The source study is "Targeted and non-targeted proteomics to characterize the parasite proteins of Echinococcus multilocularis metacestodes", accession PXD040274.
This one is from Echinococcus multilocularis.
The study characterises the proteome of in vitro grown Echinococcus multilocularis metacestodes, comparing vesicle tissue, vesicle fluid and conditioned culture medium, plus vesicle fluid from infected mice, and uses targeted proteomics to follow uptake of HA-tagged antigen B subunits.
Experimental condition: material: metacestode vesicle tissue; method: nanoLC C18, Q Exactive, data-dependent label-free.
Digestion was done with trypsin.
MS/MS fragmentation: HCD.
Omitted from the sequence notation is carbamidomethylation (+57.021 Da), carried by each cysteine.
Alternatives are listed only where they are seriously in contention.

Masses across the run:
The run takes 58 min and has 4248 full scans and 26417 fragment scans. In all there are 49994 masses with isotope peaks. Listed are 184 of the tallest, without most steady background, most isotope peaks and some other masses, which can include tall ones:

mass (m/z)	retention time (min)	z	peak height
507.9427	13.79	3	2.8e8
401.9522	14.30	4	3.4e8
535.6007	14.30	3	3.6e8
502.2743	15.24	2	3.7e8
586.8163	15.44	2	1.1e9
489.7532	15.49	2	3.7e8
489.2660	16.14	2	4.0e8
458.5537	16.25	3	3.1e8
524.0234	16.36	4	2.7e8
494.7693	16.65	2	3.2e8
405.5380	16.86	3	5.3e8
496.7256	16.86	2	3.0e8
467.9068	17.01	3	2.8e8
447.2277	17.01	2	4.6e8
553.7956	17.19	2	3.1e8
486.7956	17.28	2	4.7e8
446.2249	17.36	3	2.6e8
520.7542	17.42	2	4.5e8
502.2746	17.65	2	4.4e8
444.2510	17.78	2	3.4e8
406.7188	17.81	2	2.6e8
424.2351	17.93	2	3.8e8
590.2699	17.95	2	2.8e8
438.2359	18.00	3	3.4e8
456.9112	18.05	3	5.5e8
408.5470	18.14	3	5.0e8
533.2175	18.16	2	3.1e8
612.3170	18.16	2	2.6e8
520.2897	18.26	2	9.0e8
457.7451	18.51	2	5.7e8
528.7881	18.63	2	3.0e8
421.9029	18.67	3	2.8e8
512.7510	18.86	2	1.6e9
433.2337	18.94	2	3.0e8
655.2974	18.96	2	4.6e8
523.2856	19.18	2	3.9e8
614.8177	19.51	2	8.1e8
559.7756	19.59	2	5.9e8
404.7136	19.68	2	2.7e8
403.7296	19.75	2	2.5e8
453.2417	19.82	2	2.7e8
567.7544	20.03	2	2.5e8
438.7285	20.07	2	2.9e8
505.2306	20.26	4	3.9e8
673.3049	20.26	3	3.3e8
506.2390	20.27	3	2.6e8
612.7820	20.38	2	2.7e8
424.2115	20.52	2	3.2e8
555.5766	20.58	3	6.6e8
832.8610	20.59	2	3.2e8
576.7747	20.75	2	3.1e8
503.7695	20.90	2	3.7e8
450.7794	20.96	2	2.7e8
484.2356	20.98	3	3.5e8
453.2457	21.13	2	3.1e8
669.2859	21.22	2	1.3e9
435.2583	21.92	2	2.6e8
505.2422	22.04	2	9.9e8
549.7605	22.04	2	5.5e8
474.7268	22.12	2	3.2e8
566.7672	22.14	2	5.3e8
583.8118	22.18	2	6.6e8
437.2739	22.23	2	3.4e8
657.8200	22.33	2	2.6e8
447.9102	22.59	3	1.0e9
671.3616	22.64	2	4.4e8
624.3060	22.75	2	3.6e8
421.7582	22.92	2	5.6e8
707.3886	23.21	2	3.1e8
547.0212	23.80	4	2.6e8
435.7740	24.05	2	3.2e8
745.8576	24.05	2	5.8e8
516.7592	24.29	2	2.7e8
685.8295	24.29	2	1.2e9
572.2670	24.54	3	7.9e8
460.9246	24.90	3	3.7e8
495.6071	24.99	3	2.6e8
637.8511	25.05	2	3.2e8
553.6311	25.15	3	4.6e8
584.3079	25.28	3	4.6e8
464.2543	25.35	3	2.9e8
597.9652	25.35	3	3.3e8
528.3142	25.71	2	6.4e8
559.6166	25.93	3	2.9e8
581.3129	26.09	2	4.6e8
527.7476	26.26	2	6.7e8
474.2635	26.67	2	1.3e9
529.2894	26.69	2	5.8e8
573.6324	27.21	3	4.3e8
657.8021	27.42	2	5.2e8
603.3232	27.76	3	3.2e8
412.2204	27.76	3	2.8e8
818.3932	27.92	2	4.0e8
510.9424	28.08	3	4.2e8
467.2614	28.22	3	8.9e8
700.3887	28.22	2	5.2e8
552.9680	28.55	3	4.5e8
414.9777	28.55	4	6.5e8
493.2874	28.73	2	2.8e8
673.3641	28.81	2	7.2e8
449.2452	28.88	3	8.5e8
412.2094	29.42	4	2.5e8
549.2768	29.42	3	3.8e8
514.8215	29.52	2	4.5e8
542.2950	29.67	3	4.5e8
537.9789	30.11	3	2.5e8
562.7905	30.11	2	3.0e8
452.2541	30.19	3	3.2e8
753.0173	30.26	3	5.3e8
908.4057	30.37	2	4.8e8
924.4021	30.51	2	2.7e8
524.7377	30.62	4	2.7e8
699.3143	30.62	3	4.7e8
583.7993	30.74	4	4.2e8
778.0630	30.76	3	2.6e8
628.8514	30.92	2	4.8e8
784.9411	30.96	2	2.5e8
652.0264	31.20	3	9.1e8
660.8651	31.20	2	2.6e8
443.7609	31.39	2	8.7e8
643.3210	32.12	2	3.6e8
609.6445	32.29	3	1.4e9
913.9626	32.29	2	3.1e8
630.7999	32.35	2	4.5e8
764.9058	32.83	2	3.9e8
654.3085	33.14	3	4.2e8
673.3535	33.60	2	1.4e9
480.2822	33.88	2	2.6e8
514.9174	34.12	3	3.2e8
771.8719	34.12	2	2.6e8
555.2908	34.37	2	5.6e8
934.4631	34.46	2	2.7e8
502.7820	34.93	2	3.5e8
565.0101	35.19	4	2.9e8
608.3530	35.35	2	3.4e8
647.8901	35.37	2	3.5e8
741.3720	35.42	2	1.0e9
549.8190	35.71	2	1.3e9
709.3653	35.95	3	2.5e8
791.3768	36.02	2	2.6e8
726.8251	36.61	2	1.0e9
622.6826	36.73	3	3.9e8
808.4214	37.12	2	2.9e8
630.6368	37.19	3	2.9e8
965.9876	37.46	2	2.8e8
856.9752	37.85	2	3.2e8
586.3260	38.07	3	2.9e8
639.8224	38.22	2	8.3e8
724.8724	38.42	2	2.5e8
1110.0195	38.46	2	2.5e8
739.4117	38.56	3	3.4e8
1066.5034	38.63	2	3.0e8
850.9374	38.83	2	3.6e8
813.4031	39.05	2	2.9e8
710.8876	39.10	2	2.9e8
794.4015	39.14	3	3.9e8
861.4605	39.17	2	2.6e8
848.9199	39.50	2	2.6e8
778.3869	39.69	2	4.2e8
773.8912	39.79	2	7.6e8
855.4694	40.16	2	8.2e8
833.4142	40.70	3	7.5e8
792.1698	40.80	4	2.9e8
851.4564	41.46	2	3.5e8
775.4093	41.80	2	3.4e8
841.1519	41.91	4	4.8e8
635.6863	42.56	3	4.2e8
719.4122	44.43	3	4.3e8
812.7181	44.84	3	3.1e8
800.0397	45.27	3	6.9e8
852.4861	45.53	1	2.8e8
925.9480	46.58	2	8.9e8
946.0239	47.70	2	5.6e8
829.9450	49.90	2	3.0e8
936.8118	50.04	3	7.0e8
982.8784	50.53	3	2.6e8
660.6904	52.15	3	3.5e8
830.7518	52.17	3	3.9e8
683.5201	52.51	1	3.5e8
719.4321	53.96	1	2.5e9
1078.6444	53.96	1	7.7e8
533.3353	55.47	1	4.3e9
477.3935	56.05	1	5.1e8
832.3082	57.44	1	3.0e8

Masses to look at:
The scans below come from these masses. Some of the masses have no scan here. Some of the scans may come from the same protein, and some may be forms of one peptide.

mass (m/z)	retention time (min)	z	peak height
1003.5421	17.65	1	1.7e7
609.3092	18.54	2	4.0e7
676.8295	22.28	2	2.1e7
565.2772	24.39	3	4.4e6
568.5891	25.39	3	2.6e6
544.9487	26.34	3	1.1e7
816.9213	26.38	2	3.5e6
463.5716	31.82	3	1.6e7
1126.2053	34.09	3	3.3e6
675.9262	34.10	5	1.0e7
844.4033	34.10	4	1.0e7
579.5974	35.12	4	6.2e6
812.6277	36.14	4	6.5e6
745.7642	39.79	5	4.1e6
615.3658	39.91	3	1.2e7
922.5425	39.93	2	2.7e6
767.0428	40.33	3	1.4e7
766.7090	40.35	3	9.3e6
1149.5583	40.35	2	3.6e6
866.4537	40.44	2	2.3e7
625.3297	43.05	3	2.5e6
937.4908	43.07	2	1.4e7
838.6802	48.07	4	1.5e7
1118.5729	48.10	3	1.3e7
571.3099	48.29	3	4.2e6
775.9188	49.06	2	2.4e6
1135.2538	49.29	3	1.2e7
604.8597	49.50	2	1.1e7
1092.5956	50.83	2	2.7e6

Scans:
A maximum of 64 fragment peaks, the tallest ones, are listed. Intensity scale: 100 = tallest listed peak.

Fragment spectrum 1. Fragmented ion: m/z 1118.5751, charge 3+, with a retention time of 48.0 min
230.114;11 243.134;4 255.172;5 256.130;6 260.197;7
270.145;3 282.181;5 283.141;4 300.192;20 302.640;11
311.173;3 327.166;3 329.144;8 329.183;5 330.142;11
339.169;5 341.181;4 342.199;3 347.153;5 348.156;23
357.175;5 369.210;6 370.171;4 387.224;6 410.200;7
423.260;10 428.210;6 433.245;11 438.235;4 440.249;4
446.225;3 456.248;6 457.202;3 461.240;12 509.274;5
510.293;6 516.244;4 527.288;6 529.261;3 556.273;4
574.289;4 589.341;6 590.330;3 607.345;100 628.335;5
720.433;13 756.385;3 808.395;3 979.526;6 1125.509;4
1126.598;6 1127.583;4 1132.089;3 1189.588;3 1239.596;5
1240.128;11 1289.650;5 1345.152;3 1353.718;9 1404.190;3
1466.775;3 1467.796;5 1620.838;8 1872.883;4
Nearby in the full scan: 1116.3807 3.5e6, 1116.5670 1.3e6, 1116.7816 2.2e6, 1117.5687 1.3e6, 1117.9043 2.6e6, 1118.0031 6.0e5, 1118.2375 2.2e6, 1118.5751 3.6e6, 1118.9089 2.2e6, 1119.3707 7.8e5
Interpretation: SLVSSATQVTDTLN[+0.9840]ENSHLLNFCVIPSYLK picked at isotope +2
Probability: 0.30
Alternatives: SLVSSATQVTDTLNENSHLLN[+0.9840]FCVIPSYLK picked at isotope +2 (confidence 0.30); SLVSSATQVTDTLNEN[+0.9840]SHLLNFCVIPSYLK picked at isotope +2 (confidence 0.30)
Source protein: Betaine aldehyde dehydrogenase (EmuJ_000904200, A0A068YA49)
Assignments (best match): y(5) at 607.345; int. PSY at 348.156; b(3) at 300.192; y(6) at 720.433; int. IPSY at 461.240; int. TQ at 230.114; y(21)++ at 1240.128; y(3) at 423.260; y(11) at 1353.718; y(2) at 260.197; y(8) at 979.526; b(6)-H2O at 527.288; b(4) at 387.224; y(5)-H2O at 589.341; y(4) at 510.293; b(4)-H2O at 369.210; y(9) at 1126.598; b(5)-H2O at 456.248; int. TQV at 329.183; b(3)-H2O at 282.181; y(22)++ at 1289.650; b(7)-H2O at 628.335; y(24)++ at 1404.190; b(8)-H2O at 756.385; y(19)++ at 1132.089; y(23)-NH3++ at 1345.152; y(20)++ at 1189.588; int. TQV-H2O at 311.173

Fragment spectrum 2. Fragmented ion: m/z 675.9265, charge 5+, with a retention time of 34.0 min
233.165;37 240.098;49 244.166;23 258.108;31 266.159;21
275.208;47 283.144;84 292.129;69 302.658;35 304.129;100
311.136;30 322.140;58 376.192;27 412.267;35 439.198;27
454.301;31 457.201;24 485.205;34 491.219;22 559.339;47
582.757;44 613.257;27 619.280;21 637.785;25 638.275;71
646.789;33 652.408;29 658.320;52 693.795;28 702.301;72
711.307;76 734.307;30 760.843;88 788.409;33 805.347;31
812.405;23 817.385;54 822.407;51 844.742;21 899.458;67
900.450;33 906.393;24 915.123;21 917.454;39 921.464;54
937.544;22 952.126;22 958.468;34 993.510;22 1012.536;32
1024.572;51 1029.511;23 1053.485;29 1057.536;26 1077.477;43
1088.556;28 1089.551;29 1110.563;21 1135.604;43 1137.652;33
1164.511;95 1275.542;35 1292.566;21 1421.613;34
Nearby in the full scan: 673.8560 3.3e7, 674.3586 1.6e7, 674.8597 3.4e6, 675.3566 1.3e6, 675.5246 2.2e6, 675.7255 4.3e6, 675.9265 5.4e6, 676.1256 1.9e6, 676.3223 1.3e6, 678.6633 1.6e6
Interpretation: SSFYQAGTSSWRPSVVLVEQSCENDFHKK picked at isotope +2
Probability: 0.99
Source protein: Betaine aldehyde dehydrogenase (EmuJ_000904200, A0A068YA49)
Assignments: b(3)-H2O at 304.129; y(9) at 1164.511; y(12)++ at 760.843; int. FY-CO at 283.144; y(11)++ at 711.307; y(11)-H2O++ at 702.301; y(10)-NH3++ at 638.275; int. YQ at 292.129; b(3) at 322.140; y(13)++ at 817.385; int. EQ-H2O at 240.098; y(2) at 275.208; y(4) at 559.339; y(9)++ at 582.757; y(8) at 1077.477; y(7) at 917.454; y(10)-NH3 at 1275.542; y(3) at 412.267; y(11) at 1421.613; b(4) at 485.205; y(6) at 788.409; y(10)++ at 646.789; int. EQ at 258.108; int. FY at 311.136; b(5) at 613.257; int. FYQ at 439.198; y(10)-H2O++ at 637.785; y(21)+++ at 844.742; int. HK at 266.159; y(10) at 1292.566

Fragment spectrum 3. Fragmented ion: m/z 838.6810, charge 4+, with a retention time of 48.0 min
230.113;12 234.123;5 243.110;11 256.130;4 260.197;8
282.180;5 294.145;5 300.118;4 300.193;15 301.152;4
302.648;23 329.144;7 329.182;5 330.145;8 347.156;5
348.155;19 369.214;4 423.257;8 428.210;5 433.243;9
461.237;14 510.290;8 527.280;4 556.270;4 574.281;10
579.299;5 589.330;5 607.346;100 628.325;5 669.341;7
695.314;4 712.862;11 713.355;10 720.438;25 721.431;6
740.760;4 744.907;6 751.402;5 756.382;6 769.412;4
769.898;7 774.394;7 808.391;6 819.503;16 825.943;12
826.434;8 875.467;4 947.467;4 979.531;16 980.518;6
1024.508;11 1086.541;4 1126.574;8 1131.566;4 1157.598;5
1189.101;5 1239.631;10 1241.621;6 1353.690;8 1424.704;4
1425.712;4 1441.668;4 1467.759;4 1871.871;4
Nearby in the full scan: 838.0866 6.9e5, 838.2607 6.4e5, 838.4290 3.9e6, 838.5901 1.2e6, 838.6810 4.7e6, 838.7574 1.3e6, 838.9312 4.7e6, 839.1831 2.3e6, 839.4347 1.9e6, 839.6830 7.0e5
Interpretation: SLVSSATQVTDTLNENSHLLNFCVIPSYLK picked at isotope +1
Probability: 0.90
Source protein: Betaine aldehyde dehydrogenase (EmuJ_000904200, A0A068YA49)
Assignments: y(5) at 607.346; y(6) at 720.438; int. PSY at 348.155; y(8) at 979.531; y(7) at 819.503; b(3) at 300.193; int. IPSY at 461.237; int. TQ at 230.113; y(17)++ at 1024.508; y(21)++ at 1239.631; int. PSY-H2O at 330.145; y(4) at 510.290; y(3) at 423.257; y(2) at 260.197; b(8) at 774.394; b(8)-H2O at 756.382; b(7)-H2O at 628.325; y(5)-H2O at 589.330; int. TQV at 329.182; int. SSAT at 347.156; y(20)++ at 1189.101; b(3)-H2O at 282.180; int. ATQ at 301.152; b(6)-H2O at 527.280; y(19)++ at 1131.566; b(4)-H2O at 369.214

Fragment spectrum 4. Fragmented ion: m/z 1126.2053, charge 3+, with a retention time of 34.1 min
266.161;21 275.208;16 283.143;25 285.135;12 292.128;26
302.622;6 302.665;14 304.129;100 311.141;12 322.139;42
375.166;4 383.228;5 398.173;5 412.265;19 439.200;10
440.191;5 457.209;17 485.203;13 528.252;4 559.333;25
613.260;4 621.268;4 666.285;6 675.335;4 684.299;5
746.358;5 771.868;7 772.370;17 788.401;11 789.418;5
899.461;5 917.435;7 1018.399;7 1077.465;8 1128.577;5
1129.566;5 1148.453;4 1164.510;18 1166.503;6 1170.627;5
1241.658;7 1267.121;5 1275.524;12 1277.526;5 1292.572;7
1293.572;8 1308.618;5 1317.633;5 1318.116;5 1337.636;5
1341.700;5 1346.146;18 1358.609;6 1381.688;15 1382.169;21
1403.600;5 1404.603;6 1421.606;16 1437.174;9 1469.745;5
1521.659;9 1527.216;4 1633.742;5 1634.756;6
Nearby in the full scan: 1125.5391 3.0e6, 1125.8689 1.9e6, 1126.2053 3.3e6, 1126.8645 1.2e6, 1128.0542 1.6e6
Interpretation: SSFYQAGTSSWRPSVVLVEQSCENDFHKK picked at isotope +3
Probability: 0.70
Alternatives: SSFYQAGTSSWRPSVVLVEQ[+0.9840]SCENDFHKK picked at isotope +2 (confidence 0.30)
Source protein: Betaine aldehyde dehydrogenase (EmuJ_000904200, A0A068YA49)
Assignments (best match): b(3)-H2O at 304.129; b(3) at 322.139; int. YQ at 292.128; y(4) at 559.333; int. FY-CO at 283.143; int. HK at 266.161; y(3) at 412.265; y(9) at 1164.510; a(4) at 457.209; y(11) at 1421.606; y(2) at 275.208; b(4) at 485.203; int. FH at 285.135; y(10)-NH3 at 1275.524; int. FY at 311.141; y(6) at 788.401; y(10) isotope at 1293.572; y(8) at 1077.465; y(10) at 1292.572; y(7) at 917.435; y(11)-H2O isotope at 1404.603; b(12) at 1358.609; y(28)-H2O++ at 1634.756; b(6)-H2O at 666.285; y(13) at 1633.742; y(11)-H2O at 1403.600; b(6) at 684.299; y(22)-NH3++ at 1308.618; int. PSVV at 383.228; int. DFHK at 528.252; b(5) at 613.260

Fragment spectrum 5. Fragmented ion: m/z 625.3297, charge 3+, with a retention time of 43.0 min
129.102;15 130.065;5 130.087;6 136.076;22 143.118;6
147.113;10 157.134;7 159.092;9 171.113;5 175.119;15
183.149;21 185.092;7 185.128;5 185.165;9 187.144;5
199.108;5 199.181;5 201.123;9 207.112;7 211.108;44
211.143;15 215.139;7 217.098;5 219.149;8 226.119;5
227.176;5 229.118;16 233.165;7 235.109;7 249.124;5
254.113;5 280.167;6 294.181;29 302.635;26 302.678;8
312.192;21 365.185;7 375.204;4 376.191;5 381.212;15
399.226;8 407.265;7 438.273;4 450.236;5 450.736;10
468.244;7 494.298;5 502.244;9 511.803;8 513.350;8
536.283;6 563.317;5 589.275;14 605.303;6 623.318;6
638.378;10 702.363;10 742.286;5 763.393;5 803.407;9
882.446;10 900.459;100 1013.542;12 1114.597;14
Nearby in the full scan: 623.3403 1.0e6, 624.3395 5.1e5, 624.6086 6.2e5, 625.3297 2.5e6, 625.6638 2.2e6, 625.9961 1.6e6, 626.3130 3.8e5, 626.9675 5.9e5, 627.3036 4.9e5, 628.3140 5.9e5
Interpretation: [+42.0106]-SVFSSPLTIPTISHSMK
Probability: 0.99
Source protein: Betaine aldehyde dehydrogenase (EmuJ_000904200, A0A068YA49)
Assignments: y(8) at 900.459; b(2)-H2O at 211.108; int. PLT-H2O at 294.181; int. PL-CO at 183.149; int. PLT at 312.192; b(2) at 229.118; int. PL at 211.143; y(1)-H2O at 129.102; y(5) at 589.275; y(10) at 1114.597; y(9) at 1013.542; y(6) at 702.363; y(8)-H2O at 882.446; y(1) at 147.113; y(8)++ at 450.736; y(4) at 502.244; y(7) at 803.407; a(2) at 201.123; int. SPLT at 399.226; int. LT at 215.139; int. SP at 185.092; int. FS at 235.109; int. FS-CO at 207.112; y(3) at 365.185; int. PTISHS at 623.318; y(1)-NH3 at 130.087; int. PTISH at 536.283; int. LT-CO at 187.144; int. FS-H2O at 217.098; int. PT-CO at 171.113; b(3) at 376.191; int. PT at 199.108

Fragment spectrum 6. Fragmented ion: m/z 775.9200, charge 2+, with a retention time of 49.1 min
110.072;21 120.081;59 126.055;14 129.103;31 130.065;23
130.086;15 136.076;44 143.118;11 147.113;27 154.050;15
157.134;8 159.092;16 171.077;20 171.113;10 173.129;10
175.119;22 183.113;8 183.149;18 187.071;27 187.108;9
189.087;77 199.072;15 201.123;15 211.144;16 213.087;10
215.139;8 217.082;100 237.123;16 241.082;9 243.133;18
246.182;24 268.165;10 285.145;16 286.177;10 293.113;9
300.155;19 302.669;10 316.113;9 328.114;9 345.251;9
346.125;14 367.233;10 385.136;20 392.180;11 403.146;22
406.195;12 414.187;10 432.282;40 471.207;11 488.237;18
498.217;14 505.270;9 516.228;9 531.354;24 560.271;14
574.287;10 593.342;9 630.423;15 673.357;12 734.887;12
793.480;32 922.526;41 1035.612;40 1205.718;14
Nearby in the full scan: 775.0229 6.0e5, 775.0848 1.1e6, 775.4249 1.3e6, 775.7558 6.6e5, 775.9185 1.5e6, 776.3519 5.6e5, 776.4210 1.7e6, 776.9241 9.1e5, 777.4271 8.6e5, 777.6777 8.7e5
Interpretation: SEEGLLEYVVSVVK
Probability: 0.99
Source protein: Tegumental antigen (EmuJ_001201000, A0A068XYX1)
Assignments: b(2) at 217.082; a(2) at 189.087; immonium Y at 136.076; y(8) at 922.526; y(9) at 1035.612; y(4) at 432.282; y(7) at 793.480; y(1)-H2O at 129.103; int. EG at 187.071; y(1) at 147.113; y(2) at 246.182; y(5) at 531.354; b(4) at 403.146; b(4)-H2O at 385.136; int. EGL at 300.155; a(5) at 488.237; int. LE at 243.133; b(2)-H2O at 199.072; y(1)-NH3 at 130.086; y(6) at 630.423; b(3) at 346.125; b(5)-H2O at 498.217; y(11) at 1205.718; int. LEY at 406.195; int. GL-CO at 143.118; int. EYV at 392.180; int. GL at 171.113; int. VVS-H2O at 268.165; int. VVS at 286.177; y(3) at 345.251; int. LEYV at 505.270; b(5) at 516.228; b(3)-H2O at 328.114; int. EEG at 316.113; int. VS at 187.108; int. EY at 293.113; int. LE-CO at 215.139

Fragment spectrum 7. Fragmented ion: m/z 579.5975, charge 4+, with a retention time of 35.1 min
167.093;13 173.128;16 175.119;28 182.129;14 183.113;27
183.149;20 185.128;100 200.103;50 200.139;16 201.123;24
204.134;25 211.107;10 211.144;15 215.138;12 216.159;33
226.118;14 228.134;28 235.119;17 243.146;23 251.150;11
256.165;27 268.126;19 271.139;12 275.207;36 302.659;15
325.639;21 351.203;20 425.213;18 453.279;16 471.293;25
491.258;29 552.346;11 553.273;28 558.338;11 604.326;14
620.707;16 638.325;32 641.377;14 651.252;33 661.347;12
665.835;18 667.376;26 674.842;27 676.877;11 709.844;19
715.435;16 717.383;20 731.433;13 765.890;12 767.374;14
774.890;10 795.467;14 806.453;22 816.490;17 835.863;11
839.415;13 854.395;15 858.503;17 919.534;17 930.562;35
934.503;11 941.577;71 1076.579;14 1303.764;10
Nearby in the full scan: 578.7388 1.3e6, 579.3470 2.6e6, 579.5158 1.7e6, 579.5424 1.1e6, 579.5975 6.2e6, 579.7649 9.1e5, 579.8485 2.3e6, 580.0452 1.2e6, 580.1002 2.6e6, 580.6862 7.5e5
Interpretation: AIAAGAPPHIITFLPLNKVDKK picked at isotope +1
Probability: 0.85
Source protein: Betaine aldehyde dehydrogenase (EmuJ_000904200, A0A068YA49)
Assignments: b(2) at 185.128; y(8) at 941.577; int. AAG at 200.103; y(2) at 275.207; y(16)++ at 930.562; b(3) at 256.165; int. PLNKVD at 667.376; y(8)++ at 471.293; int. PLNK at 453.279; y(16)+++ at 620.707; int. GAP at 226.118; y(6) at 731.433; int. AAGA at 271.139; int. PLNKV at 552.346; int. PPHII at 558.338

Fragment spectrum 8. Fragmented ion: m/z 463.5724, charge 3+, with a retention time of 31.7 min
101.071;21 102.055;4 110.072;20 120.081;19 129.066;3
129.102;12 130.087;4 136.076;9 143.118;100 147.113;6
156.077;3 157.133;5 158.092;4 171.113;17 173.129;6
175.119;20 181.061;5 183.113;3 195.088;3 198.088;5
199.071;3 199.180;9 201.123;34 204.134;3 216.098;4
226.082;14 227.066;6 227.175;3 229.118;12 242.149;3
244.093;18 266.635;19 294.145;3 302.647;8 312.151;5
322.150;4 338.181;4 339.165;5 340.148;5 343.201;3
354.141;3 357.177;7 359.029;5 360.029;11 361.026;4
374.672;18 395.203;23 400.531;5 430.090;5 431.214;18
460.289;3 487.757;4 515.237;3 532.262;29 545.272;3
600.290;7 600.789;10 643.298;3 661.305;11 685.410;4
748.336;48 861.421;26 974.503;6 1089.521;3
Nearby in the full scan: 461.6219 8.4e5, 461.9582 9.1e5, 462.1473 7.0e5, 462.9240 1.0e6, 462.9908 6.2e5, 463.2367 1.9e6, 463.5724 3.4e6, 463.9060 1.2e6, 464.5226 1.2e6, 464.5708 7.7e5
Interpretation: GLQDILSEHGYR picked at isotope +1
Probability: 0.99
Source protein: Betaine aldehyde dehydrogenase (EmuJ_000904200, A0A068YA49)
Assignments: a(2) at 143.118; y(6) at 748.336; int. LS at 201.123; y(4) at 532.262; y(7) at 861.421; y(3) at 395.203; immonium Q at 101.071; immonium H at 110.072; y(1) at 175.119; y(4)++ at 266.635; y(6)++ at 374.672; int. QD at 244.093; y(7)++ at 431.214; b(2) at 171.113; int. DI at 229.118; y(5) at 661.305; y(10)-NH3++ at 600.789; immonium Y at 136.076; int. IL-CO at 199.180; int. LQD at 357.177; y(10)-H2O++ at 600.290; int. LS-CO at 173.129; y(8) at 974.503; y(8)++ at 487.757; y(5)-H2O++ at 322.150; int. QD-CO at 216.098; immonium E at 102.055; y(2) at 338.181; y(1)-NH3 at 158.092; int. HG at 195.088; int. LQ at 242.149; int. SEH at 354.141; int. IL at 227.175; y(9)++ at 545.272; y(4)-NH3 at 515.237; int. LS-H2O at 183.113; y(5)-H2O at 643.298; y(9) at 1089.521

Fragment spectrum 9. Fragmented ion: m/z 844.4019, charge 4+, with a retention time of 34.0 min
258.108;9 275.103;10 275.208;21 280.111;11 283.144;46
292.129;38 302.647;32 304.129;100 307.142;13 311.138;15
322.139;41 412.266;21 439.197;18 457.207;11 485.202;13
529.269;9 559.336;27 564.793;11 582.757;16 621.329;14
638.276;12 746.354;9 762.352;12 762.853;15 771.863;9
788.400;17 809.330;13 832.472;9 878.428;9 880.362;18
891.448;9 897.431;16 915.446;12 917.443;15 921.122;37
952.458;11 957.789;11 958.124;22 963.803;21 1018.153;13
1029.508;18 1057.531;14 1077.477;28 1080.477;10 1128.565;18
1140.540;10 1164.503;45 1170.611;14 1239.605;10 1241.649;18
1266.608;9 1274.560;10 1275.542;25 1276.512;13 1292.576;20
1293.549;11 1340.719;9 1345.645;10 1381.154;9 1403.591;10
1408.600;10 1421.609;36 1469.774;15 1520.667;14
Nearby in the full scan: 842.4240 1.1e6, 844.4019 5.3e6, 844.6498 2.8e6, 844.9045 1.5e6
Interpretation: SSFYQAGTSSWRPSVVLVEQSCENDFHKK picked at isotope +1
Probability: 0.95
Source protein: Betaine aldehyde dehydrogenase (EmuJ_000904200, A0A068YA49)
Assignments: b(3)-H2O at 304.129; int. FY-CO at 283.144; y(9) at 1164.503; b(3) at 322.139; int. YQ at 292.129; y(24)+++ at 921.122; y(11) at 1421.609; y(8) at 1077.477; y(4) at 559.336; y(10)-NH3 at 1275.542; y(2) at 275.208; y(3) at 412.266; y(25)+++ at 963.803; y(10) at 1292.576; int. FYQ at 439.197; y(6) at 788.400; y(23)+++ at 897.431; y(9)++ at 582.757; int. FY at 311.138; y(7) at 917.443; b(14)-H2O++ at 762.853; y(12) at 1520.667; b(4) at 485.202; y(26)+++ at 1018.153; y(10)-NH3++ at 638.276; a(4) at 457.207; b(21)-NH3++ at 1140.540; y(23)++ at 1345.645; y(10)-H2O at 1274.560; y(11)-H2O at 1403.591; b(14)++ at 771.863; y(24)++ at 1381.154; y(21)++ at 1266.608; int. EQ at 258.108; y(22)+++ at 878.428

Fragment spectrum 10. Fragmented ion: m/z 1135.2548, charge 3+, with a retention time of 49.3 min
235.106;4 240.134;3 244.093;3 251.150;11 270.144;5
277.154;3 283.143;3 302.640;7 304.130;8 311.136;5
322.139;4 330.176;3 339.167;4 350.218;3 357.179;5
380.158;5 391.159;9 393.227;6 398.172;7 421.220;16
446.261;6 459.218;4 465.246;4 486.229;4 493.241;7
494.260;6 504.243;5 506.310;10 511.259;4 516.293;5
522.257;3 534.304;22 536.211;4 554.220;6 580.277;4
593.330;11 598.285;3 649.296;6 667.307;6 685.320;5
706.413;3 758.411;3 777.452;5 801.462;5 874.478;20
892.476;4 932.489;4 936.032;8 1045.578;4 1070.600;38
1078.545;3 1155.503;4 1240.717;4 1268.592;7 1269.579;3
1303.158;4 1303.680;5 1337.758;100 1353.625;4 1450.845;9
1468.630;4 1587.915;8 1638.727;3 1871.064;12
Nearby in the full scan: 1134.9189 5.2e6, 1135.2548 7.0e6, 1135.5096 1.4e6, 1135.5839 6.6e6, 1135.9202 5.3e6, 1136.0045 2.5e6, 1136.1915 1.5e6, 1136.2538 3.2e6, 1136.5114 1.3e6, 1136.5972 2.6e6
Interpretation: LSSSFYLSECSASIPSVHLPGLPVPVNEIFR picked at isotope +1
Probability: 0.90
Source protein: Betaine aldehyde dehydrogenase (EmuJ_000904200, A0A068YA49)
Assignments: y(12) at 1337.758; y(9) at 1070.600; int. PSVHL at 534.304; y(7) at 874.478; int. PSVH at 421.220; y(17) at 1871.064; int. HL at 251.150; y(13) at 1450.845; y(17)++ at 936.032; int. SSF-H2O at 304.130; y(14) at 1587.915; int. SFY at 398.172; b(6)-H2O at 667.307; a(5) at 494.260; b(3)-H2O at 270.144; b(6) at 685.320; int. SFY-H2O at 380.158; b(4)-H2O at 357.179; b(5)-H2O at 504.243; int. SFYL at 511.259; int. SF at 235.106; int. SSF at 322.139; y(11) at 1240.717; int. YL at 277.154; int. NE at 244.093; b(5) at 522.257; int. VHL at 350.218

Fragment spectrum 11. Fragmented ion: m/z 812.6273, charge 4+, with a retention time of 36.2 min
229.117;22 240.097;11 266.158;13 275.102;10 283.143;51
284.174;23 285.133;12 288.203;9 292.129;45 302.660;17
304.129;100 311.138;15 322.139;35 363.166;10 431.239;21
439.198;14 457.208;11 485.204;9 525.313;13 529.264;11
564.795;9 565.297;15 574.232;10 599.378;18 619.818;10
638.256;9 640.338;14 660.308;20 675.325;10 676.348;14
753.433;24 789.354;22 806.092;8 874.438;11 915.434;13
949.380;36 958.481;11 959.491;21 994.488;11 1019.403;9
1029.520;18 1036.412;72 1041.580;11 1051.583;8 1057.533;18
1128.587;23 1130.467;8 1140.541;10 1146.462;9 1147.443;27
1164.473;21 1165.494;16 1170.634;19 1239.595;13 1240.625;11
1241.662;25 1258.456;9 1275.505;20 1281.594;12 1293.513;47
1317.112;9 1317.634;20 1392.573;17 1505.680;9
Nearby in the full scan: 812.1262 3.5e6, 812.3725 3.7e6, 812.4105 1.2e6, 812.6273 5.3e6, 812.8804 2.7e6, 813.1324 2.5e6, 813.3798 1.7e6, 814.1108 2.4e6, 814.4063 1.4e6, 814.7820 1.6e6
Interpretation: SSFYQAGTSSWRPSVVLVEQSCENDFHK picked at isotope +2
Probability: 0.65
Alternatives: SSFYQ[+0.9840]AGTSSWRPSVVLVEQSCENDFHK picked at isotope +1 (confidence 0.35)
Source protein: Betaine aldehyde dehydrogenase (EmuJ_000904200, A0A068YA49)
Assignments (best match): b(3)-H2O at 304.129; y(8) at 1036.412; int. FY-CO at 283.143; y(10) at 1293.513; int. YQ at 292.129; y(7) at 949.380; b(3) at 322.139; y(9)-NH3 at 1147.443; y(2) at 284.174; int. VE at 229.117; y(6) at 789.354; y(3) at 431.239; y(9) at 1164.473; y(5) at 660.308; y(10)-H2O at 1275.505; y(11) at 1392.573; int. FY at 311.138; int. FYQ at 439.198; y(2)-H2O at 266.158; y(22)++ at 1281.594; int. FH at 285.133; a(4) at 457.208; y(9)-NH3++ at 574.232; int. YQA at 363.166; b(21)-NH3++ at 1140.541; y(9)-H2O at 1146.462; y(10)-H2O++ at 638.256; b(4) at 485.204; y(8)-NH3 at 1019.403; y(12) at 1505.680; y(23)++ at 1317.112

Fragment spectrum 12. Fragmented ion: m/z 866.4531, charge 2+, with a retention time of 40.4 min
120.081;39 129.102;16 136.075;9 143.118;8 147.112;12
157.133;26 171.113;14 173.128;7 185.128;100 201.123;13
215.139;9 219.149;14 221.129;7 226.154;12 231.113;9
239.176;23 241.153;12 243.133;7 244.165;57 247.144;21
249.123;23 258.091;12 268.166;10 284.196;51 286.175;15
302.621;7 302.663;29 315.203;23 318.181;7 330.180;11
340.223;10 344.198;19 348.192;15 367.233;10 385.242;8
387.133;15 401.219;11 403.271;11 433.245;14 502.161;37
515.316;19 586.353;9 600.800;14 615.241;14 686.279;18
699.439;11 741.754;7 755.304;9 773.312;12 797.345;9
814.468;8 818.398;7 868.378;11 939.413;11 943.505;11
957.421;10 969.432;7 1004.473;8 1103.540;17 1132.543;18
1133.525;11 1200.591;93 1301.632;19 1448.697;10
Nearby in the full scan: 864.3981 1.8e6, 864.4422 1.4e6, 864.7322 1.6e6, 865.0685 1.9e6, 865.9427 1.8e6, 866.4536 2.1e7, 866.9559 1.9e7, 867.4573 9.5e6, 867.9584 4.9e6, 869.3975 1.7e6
Interpretation: LAVFTPCEDLASIAPK
Probability: 0.99
Source protein: Betaine aldehyde dehydrogenase (EmuJ_000904200, A0A068YA49)
Assignments: b(2) at 185.128; y(11) at 1200.591; y(2) at 244.165; b(3) at 284.196; immonium F at 120.081; int. PCED at 502.161; a(2) at 157.133; y(3) at 315.203; int. FT at 249.123; int. VF at 247.144; y(12) at 1301.632; y(5) at 515.316; int. PCEDLA at 686.279; y(10) at 1103.540; y(1)-H2O at 129.102; int. VFT at 348.192; int. PCE at 387.133; int. VF-CO at 219.149; y(11)++ at 600.800; int. PCEDL at 615.241; int. AV at 171.113; int. SI at 201.123; y(1) at 147.112; int. PC at 258.091; y(2)-H2O at 226.154; y(9) at 943.505; int. VFT-H2O at 330.180; y(7) at 699.439; y(13) at 1448.697; y(6) at 586.353; int. FT-H2O at 231.113; int. LASI at 385.242; y(8) at 814.468; int. AV-CO at 143.118; int. AVF at 318.181; int. FT-CO at 221.129; int. SI-CO at 173.128

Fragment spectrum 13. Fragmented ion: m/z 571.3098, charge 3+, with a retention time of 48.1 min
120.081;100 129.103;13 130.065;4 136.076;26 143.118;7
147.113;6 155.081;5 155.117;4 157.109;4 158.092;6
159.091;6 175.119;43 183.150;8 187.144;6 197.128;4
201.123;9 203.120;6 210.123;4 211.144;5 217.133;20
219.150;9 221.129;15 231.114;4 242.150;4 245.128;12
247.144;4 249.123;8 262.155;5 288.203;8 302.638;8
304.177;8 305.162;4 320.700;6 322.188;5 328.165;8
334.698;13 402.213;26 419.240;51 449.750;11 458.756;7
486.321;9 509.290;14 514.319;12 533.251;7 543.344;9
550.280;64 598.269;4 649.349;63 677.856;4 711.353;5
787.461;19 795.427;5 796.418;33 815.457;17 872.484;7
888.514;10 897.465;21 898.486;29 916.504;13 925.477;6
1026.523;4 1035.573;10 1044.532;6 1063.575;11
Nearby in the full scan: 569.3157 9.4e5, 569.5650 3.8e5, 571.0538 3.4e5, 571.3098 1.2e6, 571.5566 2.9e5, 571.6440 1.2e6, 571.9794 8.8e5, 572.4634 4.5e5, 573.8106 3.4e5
Interpretation: RFPLGPFTFVMPFR
Probability: 0.99
Source protein: Betaine aldehyde dehydrogenase (EmuJ_000904200, A0A068YA49)
Assignments: immonium F at 120.081; y(4) at 550.280; y(5) at 649.349; y(3) at 419.240; y(1) at 175.119; y(6) at 796.418; b(8)-H2O at 898.486; y(3)-NH3 at 402.213; y(7) at 897.465; int. FP-CO at 217.133; a(7) at 787.461; b(7) at 815.457; int. FT-CO at 221.129; b(8) at 916.504; b(6)++ at 334.698; int. FP at 245.128; b(4) at 514.319; b(9) at 1063.575; b(8)-H2O++ at 449.750; a(8) at 888.514; a(9) at 1035.573; int. FV-CO at 219.150; a(4) at 486.321; b(2) at 304.177; int. FT at 249.123; int. PL-CO at 183.150; y(4)-NH3 at 533.251; b(8)++ at 458.756; y(8) at 1044.532; y(1)-NH3 at 158.092; int. VM-CO at 203.120; int. GP at 155.081; y(2) at 322.188; int. PL at 211.144; y(2)-NH3 at 305.162; y(1)-H2O at 157.109; y(3)++ at 210.123; y(8)-H2O at 1026.523; int. VM at 231.114; int. FV at 247.144

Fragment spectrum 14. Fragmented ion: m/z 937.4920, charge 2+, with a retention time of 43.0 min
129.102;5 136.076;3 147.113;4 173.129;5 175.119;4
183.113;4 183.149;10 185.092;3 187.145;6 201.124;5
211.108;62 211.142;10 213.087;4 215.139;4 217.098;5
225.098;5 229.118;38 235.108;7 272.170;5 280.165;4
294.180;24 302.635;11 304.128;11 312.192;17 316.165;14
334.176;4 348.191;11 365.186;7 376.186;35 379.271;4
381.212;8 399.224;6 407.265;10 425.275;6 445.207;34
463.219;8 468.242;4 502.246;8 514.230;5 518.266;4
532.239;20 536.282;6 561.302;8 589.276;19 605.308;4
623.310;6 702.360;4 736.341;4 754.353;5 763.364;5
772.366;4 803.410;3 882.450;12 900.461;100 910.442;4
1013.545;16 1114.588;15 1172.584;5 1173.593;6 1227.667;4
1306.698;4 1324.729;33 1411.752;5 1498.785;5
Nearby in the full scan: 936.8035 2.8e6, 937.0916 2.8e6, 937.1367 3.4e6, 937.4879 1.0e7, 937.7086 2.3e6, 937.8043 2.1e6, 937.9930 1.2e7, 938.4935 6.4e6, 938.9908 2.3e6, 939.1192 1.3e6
The same neutral mass as scan 5, at another charge and at about the same time. Shared peaks include that scan's y(3), y(4), y(5), y(6), y(7), y(8), y(9) and y(10).
Interpretation: [+42.0106]-SVFSSPLTIPTISHSMK
Probability: 0.99
Source protein: Betaine aldehyde dehydrogenase (EmuJ_000904200, A0A068YA49)
Assignments: y(8) at 900.461; b(2)-H2O at 211.108; b(2) at 229.118; b(3) at 376.186; b(4)-H2O at 445.207; y(12) at 1324.729; int. PLT-H2O at 294.180; b(5)-H2O at 532.239; y(5) at 589.276; int. PLT at 312.192; y(9) at 1013.545; y(10) at 1114.588; int. VFS-H2O at 316.165; y(8)-H2O at 882.450; a(3) at 348.191; int. PL at 211.142; int. PL-CO at 183.149; b(4) at 463.219; y(4) at 502.246; int. FS at 235.108; y(3) at 365.186; int. PTISH at 536.282; int. SPLT at 399.224; int. PTISHS at 623.310; int. LT-CO at 187.145; int. PLTI at 425.275; y(1)-H2O at 129.102; int. FS-H2O at 217.098; y(13) at 1411.752; int. SH at 225.098; y(14) at 1498.785; a(2) at 201.124; int. LT at 215.139; y(11) at 1227.667; y(1) at 147.113; int. VFS at 334.176; y(6) at 702.360; y(7) at 803.410; int. SP at 185.092

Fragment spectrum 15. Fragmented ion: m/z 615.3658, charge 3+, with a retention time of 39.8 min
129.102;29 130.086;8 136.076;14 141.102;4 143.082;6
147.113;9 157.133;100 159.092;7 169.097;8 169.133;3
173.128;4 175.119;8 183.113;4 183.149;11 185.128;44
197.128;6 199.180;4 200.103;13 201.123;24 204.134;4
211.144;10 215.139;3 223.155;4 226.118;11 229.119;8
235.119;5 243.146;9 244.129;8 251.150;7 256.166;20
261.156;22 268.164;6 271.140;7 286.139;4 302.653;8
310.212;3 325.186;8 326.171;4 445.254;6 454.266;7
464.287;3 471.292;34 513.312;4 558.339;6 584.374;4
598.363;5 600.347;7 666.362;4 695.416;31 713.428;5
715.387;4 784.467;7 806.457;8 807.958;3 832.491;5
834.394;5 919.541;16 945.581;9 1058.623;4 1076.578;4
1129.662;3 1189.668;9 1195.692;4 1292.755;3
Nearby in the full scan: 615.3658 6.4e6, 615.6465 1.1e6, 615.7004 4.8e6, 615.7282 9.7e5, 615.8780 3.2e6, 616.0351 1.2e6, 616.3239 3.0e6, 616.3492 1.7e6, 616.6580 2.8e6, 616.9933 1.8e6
Interpretation: AIAAGAPPHIITFLPLNK
Probability: 0.99
Source protein: Betaine aldehyde dehydrogenase (EmuJ_000904200, A0A068YA49)
Assignments: a(2) at 157.133; b(2) at 185.128; y(4) at 471.292; y(12)++ at 695.416; y(1)-H2O at 129.102; y(2) at 261.156; b(3) at 256.166; int. AAG at 200.103; int. GAP at 226.118; int. LP-CO at 183.149; int. LP at 211.144; y(2)-H2O at 243.146; y(1) at 147.113; y(8) at 945.581; y(1)-NH3 at 130.086; int. AP at 169.097; y(2)-NH3 at 244.129; int. PLN at 325.186; int. AAGA at 271.140; int. HI at 251.150; y(4)-NH3 at 454.266; int. PPHI at 445.254; int. AA at 143.082; int. IT-H2O at 197.128; int. PPHII at 558.339; y(10)++ at 598.363; y(7) at 832.491; int. PH at 235.119; int. AP-CO at 141.102; y(5) at 584.374; int. HI-CO at 223.155; y(8)-H2O++ at 464.287; int. IT at 215.139

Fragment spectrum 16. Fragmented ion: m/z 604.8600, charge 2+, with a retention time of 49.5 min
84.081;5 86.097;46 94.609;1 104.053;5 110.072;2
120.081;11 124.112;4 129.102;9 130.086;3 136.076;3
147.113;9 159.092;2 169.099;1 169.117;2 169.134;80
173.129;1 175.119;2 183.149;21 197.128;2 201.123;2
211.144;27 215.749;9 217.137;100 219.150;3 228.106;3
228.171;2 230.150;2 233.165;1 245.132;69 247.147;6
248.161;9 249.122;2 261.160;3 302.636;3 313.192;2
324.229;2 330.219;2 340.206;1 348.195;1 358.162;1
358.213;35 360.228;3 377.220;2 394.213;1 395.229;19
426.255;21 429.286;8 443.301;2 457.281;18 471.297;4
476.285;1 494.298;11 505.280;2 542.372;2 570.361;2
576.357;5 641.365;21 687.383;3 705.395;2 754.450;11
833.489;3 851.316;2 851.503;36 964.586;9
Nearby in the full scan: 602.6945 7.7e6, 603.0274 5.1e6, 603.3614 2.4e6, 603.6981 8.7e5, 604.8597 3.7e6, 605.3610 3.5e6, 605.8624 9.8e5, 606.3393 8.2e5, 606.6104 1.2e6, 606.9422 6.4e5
Interpretation: LMLPLFVFTK
Probability: 0.99
Source protein: Betaine aldehyde dehydrogenase (EmuJ_000904200, A0A068YA49)
Assignments: a(2) at 217.137; b(2) at 245.132; immonium L/I at 86.097; y(7) at 851.503; b(3) at 358.213; int. LP at 211.144; int. LP-CO at 183.149; y(5) at 641.365; y(7)++ at 426.255; y(3) at 395.229; int. PLFV at 457.281; immonium F at 120.081; y(4) at 494.298; y(6) at 754.450; y(2) at 248.161; y(1) at 147.113; y(8) at 964.586; y(1)-H2O at 129.102; immonium K-NH3 at 84.081; immonium M at 104.053; int. LPLF at 471.297; y(1)-NH3 at 130.086; y(7)-H2O at 833.489; int. LFV at 360.228; int. LF at 261.160; int. PLFVFT at 705.395; y(2)-H2O at 230.150; a(3) at 330.219; y(3)-H2O at 377.220; int. LPL at 324.229; int. FT at 249.122; int. FVF at 394.213; int. LF-CO at 233.165; y(4)-H2O at 476.285; b(3)-H2O at 340.206

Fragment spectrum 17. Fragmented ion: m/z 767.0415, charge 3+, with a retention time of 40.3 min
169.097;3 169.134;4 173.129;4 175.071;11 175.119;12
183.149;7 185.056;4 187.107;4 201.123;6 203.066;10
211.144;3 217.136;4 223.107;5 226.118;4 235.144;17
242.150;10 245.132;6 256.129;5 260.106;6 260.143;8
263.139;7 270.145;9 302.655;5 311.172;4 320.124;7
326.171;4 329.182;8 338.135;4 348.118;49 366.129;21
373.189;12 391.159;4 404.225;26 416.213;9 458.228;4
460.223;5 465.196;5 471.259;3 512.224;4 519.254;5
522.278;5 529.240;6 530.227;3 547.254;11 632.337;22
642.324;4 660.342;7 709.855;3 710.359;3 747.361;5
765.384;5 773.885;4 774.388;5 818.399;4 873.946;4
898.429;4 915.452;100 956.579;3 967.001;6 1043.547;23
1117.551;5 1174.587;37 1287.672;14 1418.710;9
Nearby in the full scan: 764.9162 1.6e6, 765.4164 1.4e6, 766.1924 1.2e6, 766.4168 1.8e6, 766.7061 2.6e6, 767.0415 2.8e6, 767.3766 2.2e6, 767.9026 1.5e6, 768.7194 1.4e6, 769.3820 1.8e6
Interpretation: DSYVSSIQMIMKPADLDSAAR picked at isotope +1
Probability: 0.99
Source protein: Betaine aldehyde dehydrogenase (EmuJ_000904200, A0A068YA49)
Assignments: y(9) at 915.452; b(3)-H2O at 348.118; y(11) at 1174.587; y(4) at 404.225; y(10) at 1043.547; y(6) at 632.337; b(3) at 366.129; int. YV-CO at 235.144; y(12) at 1287.672; int. IQM at 373.189; y(1) at 175.119; a(2) at 175.071; int. IQ at 242.150; b(2) at 203.066; int. SSIQ at 416.213; y(13) at 1418.710; int. MK at 260.143; int. SIQ at 329.182; int. YV at 263.139; int. QM at 260.106; y(18)++ at 967.001; int. SI at 201.123; int. MI at 245.132; y(7) at 747.361; y(5) at 519.254; y(10)++ at 522.278; b(4) at 465.196; int. SIQM at 460.223; y(14)++ isotope at 774.388; int. MI-CO at 217.136; y(16)++ at 873.946; y(14)++ at 773.885; int. SI-CO at 173.129; y(8) at 818.399; int. VS at 187.107; y(9)++ at 458.228; int. SIQ-H2O at 311.172; a(3) at 338.135; b(2)-H2O at 185.056; y(9)-NH3 at 898.429; y(13)++ isotope at 710.359; y(13)++ at 709.855; int. PA at 169.097

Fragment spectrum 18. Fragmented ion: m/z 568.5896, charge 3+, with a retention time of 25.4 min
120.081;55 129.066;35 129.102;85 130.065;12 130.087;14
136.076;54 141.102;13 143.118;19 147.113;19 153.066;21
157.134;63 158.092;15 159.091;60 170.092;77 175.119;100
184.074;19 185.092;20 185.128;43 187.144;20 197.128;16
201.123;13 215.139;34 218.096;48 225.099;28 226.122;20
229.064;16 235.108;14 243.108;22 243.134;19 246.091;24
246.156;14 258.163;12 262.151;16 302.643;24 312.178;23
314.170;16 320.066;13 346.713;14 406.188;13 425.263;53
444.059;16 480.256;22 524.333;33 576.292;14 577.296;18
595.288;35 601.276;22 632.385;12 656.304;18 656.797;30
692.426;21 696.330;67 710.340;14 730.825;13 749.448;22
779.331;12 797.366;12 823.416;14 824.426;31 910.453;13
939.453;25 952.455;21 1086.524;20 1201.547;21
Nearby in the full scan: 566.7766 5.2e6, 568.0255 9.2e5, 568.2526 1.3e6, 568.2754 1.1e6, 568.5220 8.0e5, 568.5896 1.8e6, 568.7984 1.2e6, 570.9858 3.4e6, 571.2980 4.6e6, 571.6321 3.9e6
Interpretation: GANMQDFDKESSFAR picked at isotope +1
Probability: 0.99
Source protein: Tegumental antigen (EmuJ_001201000, A0A068XYX1)
Assignments: y(1) at 175.119; y(6) at 696.330; immonium F at 120.081; b(2) at 129.066; y(7) at 824.426; y(11)-NH3++ at 656.797; b(3)-H2O at 225.099; y(8) at 939.453; y(4) at 480.256; y(10)++ at 601.276; b(3) at 243.108; y(10) at 1201.547; y(9) at 1086.524; y(11)-H2O++ at 656.304; y(1)-NH3 at 158.092; y(2) at 246.156; y(12)++ at 730.825; y(13)-NH3++ at 779.331

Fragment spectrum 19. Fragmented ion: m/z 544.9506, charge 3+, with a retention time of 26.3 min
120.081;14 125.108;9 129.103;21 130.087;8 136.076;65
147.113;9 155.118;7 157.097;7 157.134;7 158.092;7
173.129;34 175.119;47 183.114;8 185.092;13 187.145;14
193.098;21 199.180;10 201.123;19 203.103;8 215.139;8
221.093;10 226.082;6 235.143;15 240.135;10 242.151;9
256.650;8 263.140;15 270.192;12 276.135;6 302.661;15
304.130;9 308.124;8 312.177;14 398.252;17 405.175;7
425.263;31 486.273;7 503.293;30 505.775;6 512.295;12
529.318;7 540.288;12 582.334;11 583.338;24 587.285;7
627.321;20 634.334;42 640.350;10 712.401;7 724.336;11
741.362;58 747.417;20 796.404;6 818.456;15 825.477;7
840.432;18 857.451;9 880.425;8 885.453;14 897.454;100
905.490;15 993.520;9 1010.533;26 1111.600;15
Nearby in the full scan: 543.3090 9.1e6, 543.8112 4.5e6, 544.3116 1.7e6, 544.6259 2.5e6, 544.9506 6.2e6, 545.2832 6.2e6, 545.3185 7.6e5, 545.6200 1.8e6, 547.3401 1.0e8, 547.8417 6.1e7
Interpretation: LSGYTTLGVNSDIHR
Probability: 0.99
Source protein: Betaine aldehyde dehydrogenase (EmuJ_000904200, A0A068YA49)
Assignments: y(8) at 897.454; immonium Y at 136.076; y(6) at 741.362; y(1) at 175.119; a(2) at 173.129; y(3) at 425.263; y(9) at 1010.533; int. GV-CO at 129.103; int. GY-CO at 193.098; y(5) at 627.321; b(2) at 201.123; y(7) at 840.432; y(10) at 1111.600; int. TL-CO at 187.145; y(2) at 312.177; int. TT-H2O at 185.092; y(4) at 540.288; y(6)-NH3 at 724.336; b(3)-H2O at 240.135; int. GY at 221.093; y(9)-NH3 at 993.520; int. TL at 215.139; int. TT at 203.103; y(8)-NH3 at 880.425; b(2)-H2O at 183.114; int. SGY at 308.124; y(1)-NH3 at 158.092; int. GV at 157.097; y(9)++ at 505.775

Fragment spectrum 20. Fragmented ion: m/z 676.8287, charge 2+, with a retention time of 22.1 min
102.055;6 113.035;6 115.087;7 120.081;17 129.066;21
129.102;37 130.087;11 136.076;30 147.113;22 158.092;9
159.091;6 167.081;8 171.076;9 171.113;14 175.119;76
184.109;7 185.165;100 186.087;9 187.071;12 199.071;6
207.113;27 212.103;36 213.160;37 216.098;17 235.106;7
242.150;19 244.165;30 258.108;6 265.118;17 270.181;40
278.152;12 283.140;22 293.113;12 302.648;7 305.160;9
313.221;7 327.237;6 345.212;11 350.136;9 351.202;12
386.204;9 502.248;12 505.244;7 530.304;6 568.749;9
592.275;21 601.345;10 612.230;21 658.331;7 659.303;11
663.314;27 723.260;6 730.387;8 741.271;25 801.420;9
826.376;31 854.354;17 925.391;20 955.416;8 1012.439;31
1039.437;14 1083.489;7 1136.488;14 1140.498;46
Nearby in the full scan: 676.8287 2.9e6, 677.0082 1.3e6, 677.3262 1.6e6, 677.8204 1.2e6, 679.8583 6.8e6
Interpretation: VLGAGEYASCTPK
Probability: 0.99
Source protein: Betaine aldehyde dehydrogenase (EmuJ_000904200, A0A068YA49)
Assignments: a(2) at 185.165; y(11) at 1140.498; b(3) at 270.181; b(2) at 213.160; y(1)-H2O at 129.102; y(7) at 826.376; y(9) at 1012.439; immonium Y at 136.076; y(2) at 244.165; y(6) at 663.314; int. YA-CO at 207.113; y(1) at 147.113; int. GA at 129.066; y(5) at 592.275; int. LGA at 242.150; int. EY-CO at 265.118; int. LG at 171.113; int. EY at 293.113; int. GE at 187.071; y(3) at 345.212; y(1)-NH3 at 130.087; int. GAG at 186.087; int. GEY at 350.136; y(8) at 955.416; int. YA at 235.106; y(4) at 505.244; int. AGE at 258.108; immonium E at 102.055

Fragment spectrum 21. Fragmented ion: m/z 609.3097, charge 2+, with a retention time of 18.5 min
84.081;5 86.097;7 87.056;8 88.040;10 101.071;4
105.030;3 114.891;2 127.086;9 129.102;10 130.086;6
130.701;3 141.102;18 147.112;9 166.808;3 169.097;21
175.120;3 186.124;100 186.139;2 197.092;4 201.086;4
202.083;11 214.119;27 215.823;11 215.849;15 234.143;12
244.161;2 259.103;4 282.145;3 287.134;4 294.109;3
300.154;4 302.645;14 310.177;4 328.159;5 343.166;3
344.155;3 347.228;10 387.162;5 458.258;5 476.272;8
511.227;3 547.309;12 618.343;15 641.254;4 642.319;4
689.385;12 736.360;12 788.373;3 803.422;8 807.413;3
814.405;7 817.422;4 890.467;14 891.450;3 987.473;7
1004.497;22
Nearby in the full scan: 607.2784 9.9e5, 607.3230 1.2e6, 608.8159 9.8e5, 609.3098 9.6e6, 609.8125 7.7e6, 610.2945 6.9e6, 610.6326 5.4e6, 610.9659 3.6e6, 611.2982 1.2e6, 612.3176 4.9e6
Interpretation: NVNSNAAAELSK
Probability: 0.99
Source protein: Betaine aldehyde dehydrogenase (EmuJ_000904200, A0A068YA49)
Assignments: a(2) at 186.124; b(2) at 214.119; y(10) at 1004.497; y(6) at 618.343; y(9) at 890.467; y(5) at 547.309; y(2) at 234.143; y(7) at 689.385; int. NS at 202.083; y(3) at 347.228; y(1)-H2O at 129.102; y(1) at 147.112; y(4) at 476.272; y(8) at 803.422; a(1) at 87.056; y(10)-NH3 at 987.473; immonium L/I at 86.097; y(1)-NH3 at 130.086; b(3) at 328.159; y(4)-H2O at 458.258; int. NSNA at 387.162; immonium K-NH3 at 84.081; b(2)-NH3 at 197.092; int. AE at 201.086; b(5)-H2O at 511.227; int. SNAA at 344.155

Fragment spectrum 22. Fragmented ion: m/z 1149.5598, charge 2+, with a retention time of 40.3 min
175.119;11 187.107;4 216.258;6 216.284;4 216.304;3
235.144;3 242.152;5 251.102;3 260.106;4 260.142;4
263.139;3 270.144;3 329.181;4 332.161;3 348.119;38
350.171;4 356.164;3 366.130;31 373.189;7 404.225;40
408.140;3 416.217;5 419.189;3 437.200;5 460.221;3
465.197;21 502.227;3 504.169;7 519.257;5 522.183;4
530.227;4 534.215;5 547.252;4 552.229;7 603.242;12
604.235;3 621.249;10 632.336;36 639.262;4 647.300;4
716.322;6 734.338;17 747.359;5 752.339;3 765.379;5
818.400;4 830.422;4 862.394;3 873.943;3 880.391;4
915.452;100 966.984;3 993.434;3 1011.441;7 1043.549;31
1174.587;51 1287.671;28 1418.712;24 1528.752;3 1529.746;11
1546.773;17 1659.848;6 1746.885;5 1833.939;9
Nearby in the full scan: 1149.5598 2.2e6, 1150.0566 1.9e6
Interpretation: DSYVSSIQMIMKPADLDSAAR
Probability: 0.99
Source protein: Betaine aldehyde dehydrogenase (EmuJ_000904200, A0A068YA49)
Assignments: y(9) at 915.452; y(11) at 1174.587; y(4) at 404.225; b(3)-H2O at 348.119; y(6) at 632.336; y(10) at 1043.549; b(3) at 366.130; y(12) at 1287.671; y(13) at 1418.712; b(4) at 465.197; b(7)-H2O at 734.338; y(14) at 1546.773; y(14)-NH3 at 1529.746; y(1) at 175.119; b(6)-H2O at 621.249; y(17) at 1833.939; int. IQM at 373.189; b(5) at 552.229; b(9) at 1011.441; y(15) at 1659.848; int. IQ at 242.152; b(5)-H2O at 534.215; a(4) at 437.200; y(14)-NH3++ at 765.379; y(16) at 1746.885; y(5) at 519.257; int. SSIQ at 416.217; y(7) at 747.359; b(6) at 639.262; int. SYV at 350.171; y(8) at 818.400; int. QM at 260.106; int. MK at 260.142; int. VS at 187.107; int. SIQ at 329.181; y(15)++ at 830.422; b(8)-H2O at 862.394; y(14)-H2O at 1528.752; b(7) at 752.339; int. SY at 251.102; int. YV-CO at 235.144; int. YV at 263.139; int. SIQM at 460.221; y(16)++ at 873.943; int. SYV-H2O at 332.161; y(5)-NH3 at 502.227; b(9)-H2O at 993.434; y(18)++ at 966.984

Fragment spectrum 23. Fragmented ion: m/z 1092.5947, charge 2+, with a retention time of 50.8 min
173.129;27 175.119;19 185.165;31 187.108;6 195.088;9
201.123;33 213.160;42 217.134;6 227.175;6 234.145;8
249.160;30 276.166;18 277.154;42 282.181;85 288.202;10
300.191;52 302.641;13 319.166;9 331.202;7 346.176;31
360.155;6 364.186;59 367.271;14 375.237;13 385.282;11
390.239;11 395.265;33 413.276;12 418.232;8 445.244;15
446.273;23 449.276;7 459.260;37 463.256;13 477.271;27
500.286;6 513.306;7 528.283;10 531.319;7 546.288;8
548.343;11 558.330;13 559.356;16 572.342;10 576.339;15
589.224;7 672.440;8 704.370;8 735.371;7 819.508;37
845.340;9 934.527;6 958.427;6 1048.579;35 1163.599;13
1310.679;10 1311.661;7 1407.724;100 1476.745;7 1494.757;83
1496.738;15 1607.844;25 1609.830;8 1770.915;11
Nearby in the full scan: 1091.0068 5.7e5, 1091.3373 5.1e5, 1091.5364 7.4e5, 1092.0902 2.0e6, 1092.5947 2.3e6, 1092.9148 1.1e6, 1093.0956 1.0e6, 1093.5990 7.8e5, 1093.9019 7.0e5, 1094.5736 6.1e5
Interpretation: LVSIYISPFDNDFLLAVTR picked at isotope +1
Probability: 0.99
Source protein: Betaine aldehyde dehydrogenase (EmuJ_000904200, A0A068YA49)
Assignments: y(12) at 1407.724; b(3)-H2O at 282.181; y(13) at 1494.757; int. SIY at 364.186; b(3) at 300.191; int. IY at 277.154; b(2) at 213.160; y(7) at 819.508; y(9) at 1048.579; int. SI at 201.123; b(4)-H2O at 395.265; int. SIY-H2O at 346.176; a(2) at 185.165; int. IY-CO at 249.160; int. SIYI at 477.271; int. SI-CO at 173.129; y(14) at 1607.844; y(4) at 446.273; y(1) at 175.119; y(2) at 276.166; y(5) at 559.356; b(5) at 576.339; int. ISPF at 445.244; y(10) at 1163.599; int. VSIY at 463.256; b(5)-H2O at 558.330; y(3) at 375.237; b(4) at 413.276; a(4) at 385.282; int. IYI at 390.239; a(5) at 548.343; y(15) at 1770.915; y(11) at 1310.679; y(12)++ at 704.370; y(6) at 672.440; int. PFDND at 589.224; y(13)-H2O at 1476.745; int. VS at 187.108; int. LL at 227.175; y(8) at 934.527; int. PFD at 360.155

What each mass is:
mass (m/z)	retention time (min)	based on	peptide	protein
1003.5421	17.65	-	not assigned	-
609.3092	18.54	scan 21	NVNSNAAAELSK	Betaine aldehyde dehydrogenase (A0A068YA49)
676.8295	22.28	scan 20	VLGAGEYASCTPK	Betaine aldehyde dehydrogenase (A0A068YA49)
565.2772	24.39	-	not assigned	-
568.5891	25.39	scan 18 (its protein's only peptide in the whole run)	GANMQDFDKESSFAR picked at isotope +1	Tegumental antigen (A0A068XYX1) (rests on one peptide)
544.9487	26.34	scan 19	LSGYTTLGVNSDIHR	Betaine aldehyde dehydrogenase (A0A068YA49)
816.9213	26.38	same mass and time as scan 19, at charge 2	LSGYTTLGVNSDIHR	Betaine aldehyde dehydrogenase (A0A068YA49)
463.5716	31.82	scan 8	GLQDILSEHGYR picked at isotope +1	Betaine aldehyde dehydrogenase (A0A068YA49)
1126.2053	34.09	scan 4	SSFYQAGTSSWRPSVVLVEQSCENDFHKK picked at isotope +3 (uncertain)	Betaine aldehyde dehydrogenase (A0A068YA49)
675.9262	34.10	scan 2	SSFYQAGTSSWRPSVVLVEQSCENDFHKK picked at isotope +2	Betaine aldehyde dehydrogenase (A0A068YA49)
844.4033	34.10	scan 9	SSFYQAGTSSWRPSVVLVEQSCENDFHKK picked at isotope +1	Betaine aldehyde dehydrogenase (A0A068YA49)
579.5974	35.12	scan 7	AIAAGAPPHIITFLPLNKVDKK picked at isotope +1	Betaine aldehyde dehydrogenase (A0A068YA49)
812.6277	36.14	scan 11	SSFYQAGTSSWRPSVVLVEQSCENDFHK picked at isotope +2 (uncertain)	Betaine aldehyde dehydrogenase (A0A068YA49)
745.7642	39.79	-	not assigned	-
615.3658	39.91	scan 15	AIAAGAPPHIITFLPLNK	Betaine aldehyde dehydrogenase (A0A068YA49)
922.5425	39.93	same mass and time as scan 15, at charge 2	AIAAGAPPHIITFLPLNK	Betaine aldehyde dehydrogenase (A0A068YA49)
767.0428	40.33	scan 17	DSYVSSIQMIMKPADLDSAAR picked at isotope +1	Betaine aldehyde dehydrogenase (A0A068YA49)
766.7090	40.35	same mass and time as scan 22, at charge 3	DSYVSSIQMIMKPADLDSAAR	Betaine aldehyde dehydrogenase (A0A068YA49)
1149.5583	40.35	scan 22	DSYVSSIQMIMKPADLDSAAR	Betaine aldehyde dehydrogenase (A0A068YA49)
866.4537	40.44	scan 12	LAVFTPCEDLASIAPK	Betaine aldehyde dehydrogenase (A0A068YA49)
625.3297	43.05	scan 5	[+42.0106]-SVFSSPLTIPTISHSMK	Betaine aldehyde dehydrogenase (A0A068YA49)
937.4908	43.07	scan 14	[+42.0106]-SVFSSPLTIPTISHSMK	Betaine aldehyde dehydrogenase (A0A068YA49)
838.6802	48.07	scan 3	SLVSSATQVTDTLNENSHLLNFCVIPSYLK picked at isotope +1	Betaine aldehyde dehydrogenase (A0A068YA49)
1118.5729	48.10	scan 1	SLVSSATQVTDTLN[+0.9840]ENSHLLNFCVIPSYLK picked at isotope +2 (uncertain)	Betaine aldehyde dehydrogenase (A0A068YA49)
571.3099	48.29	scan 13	RFPLGPFTFVMPFR	Betaine aldehyde dehydrogenase (A0A068YA49)
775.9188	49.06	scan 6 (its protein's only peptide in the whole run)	SEEGLLEYVVSVVK	Tegumental antigen (A0A068XYX1) (rests on one peptide)
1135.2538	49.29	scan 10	LSSSFYLSECSASIPSVHLPGLPVPVNEIFR picked at isotope +1	Betaine aldehyde dehydrogenase (A0A068YA49)
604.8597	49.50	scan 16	LMLPLFVFTK	Betaine aldehyde dehydrogenase (A0A068YA49)
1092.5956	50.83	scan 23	LVSIYISPFDNDFLLAVTR picked at isotope +1	Betaine aldehyde dehydrogenase (A0A068YA49)

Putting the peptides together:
- Scans 1, 2, 3, 4, 5, 7, 8, 9, 10, 11, 12, 13, 14, 15, 16, 17, 19, 20, 21, 22 and 23: 16 peptides of Betaine aldehyde dehydrogenase (EmuJ_000904200, A0A068YA49). These scans cover residues 2-30, 151-169, 189-198, 200-242, 247-275, 278-307, 351-364, 383-395, 414-471 and 492-507 of its 681 residues.
- Scans 6 and 18: 2 peptides of Tegumental antigen (EmuJ_001201000, A0A068XYX1). These scans cover residues 156-184 of its 235 residues.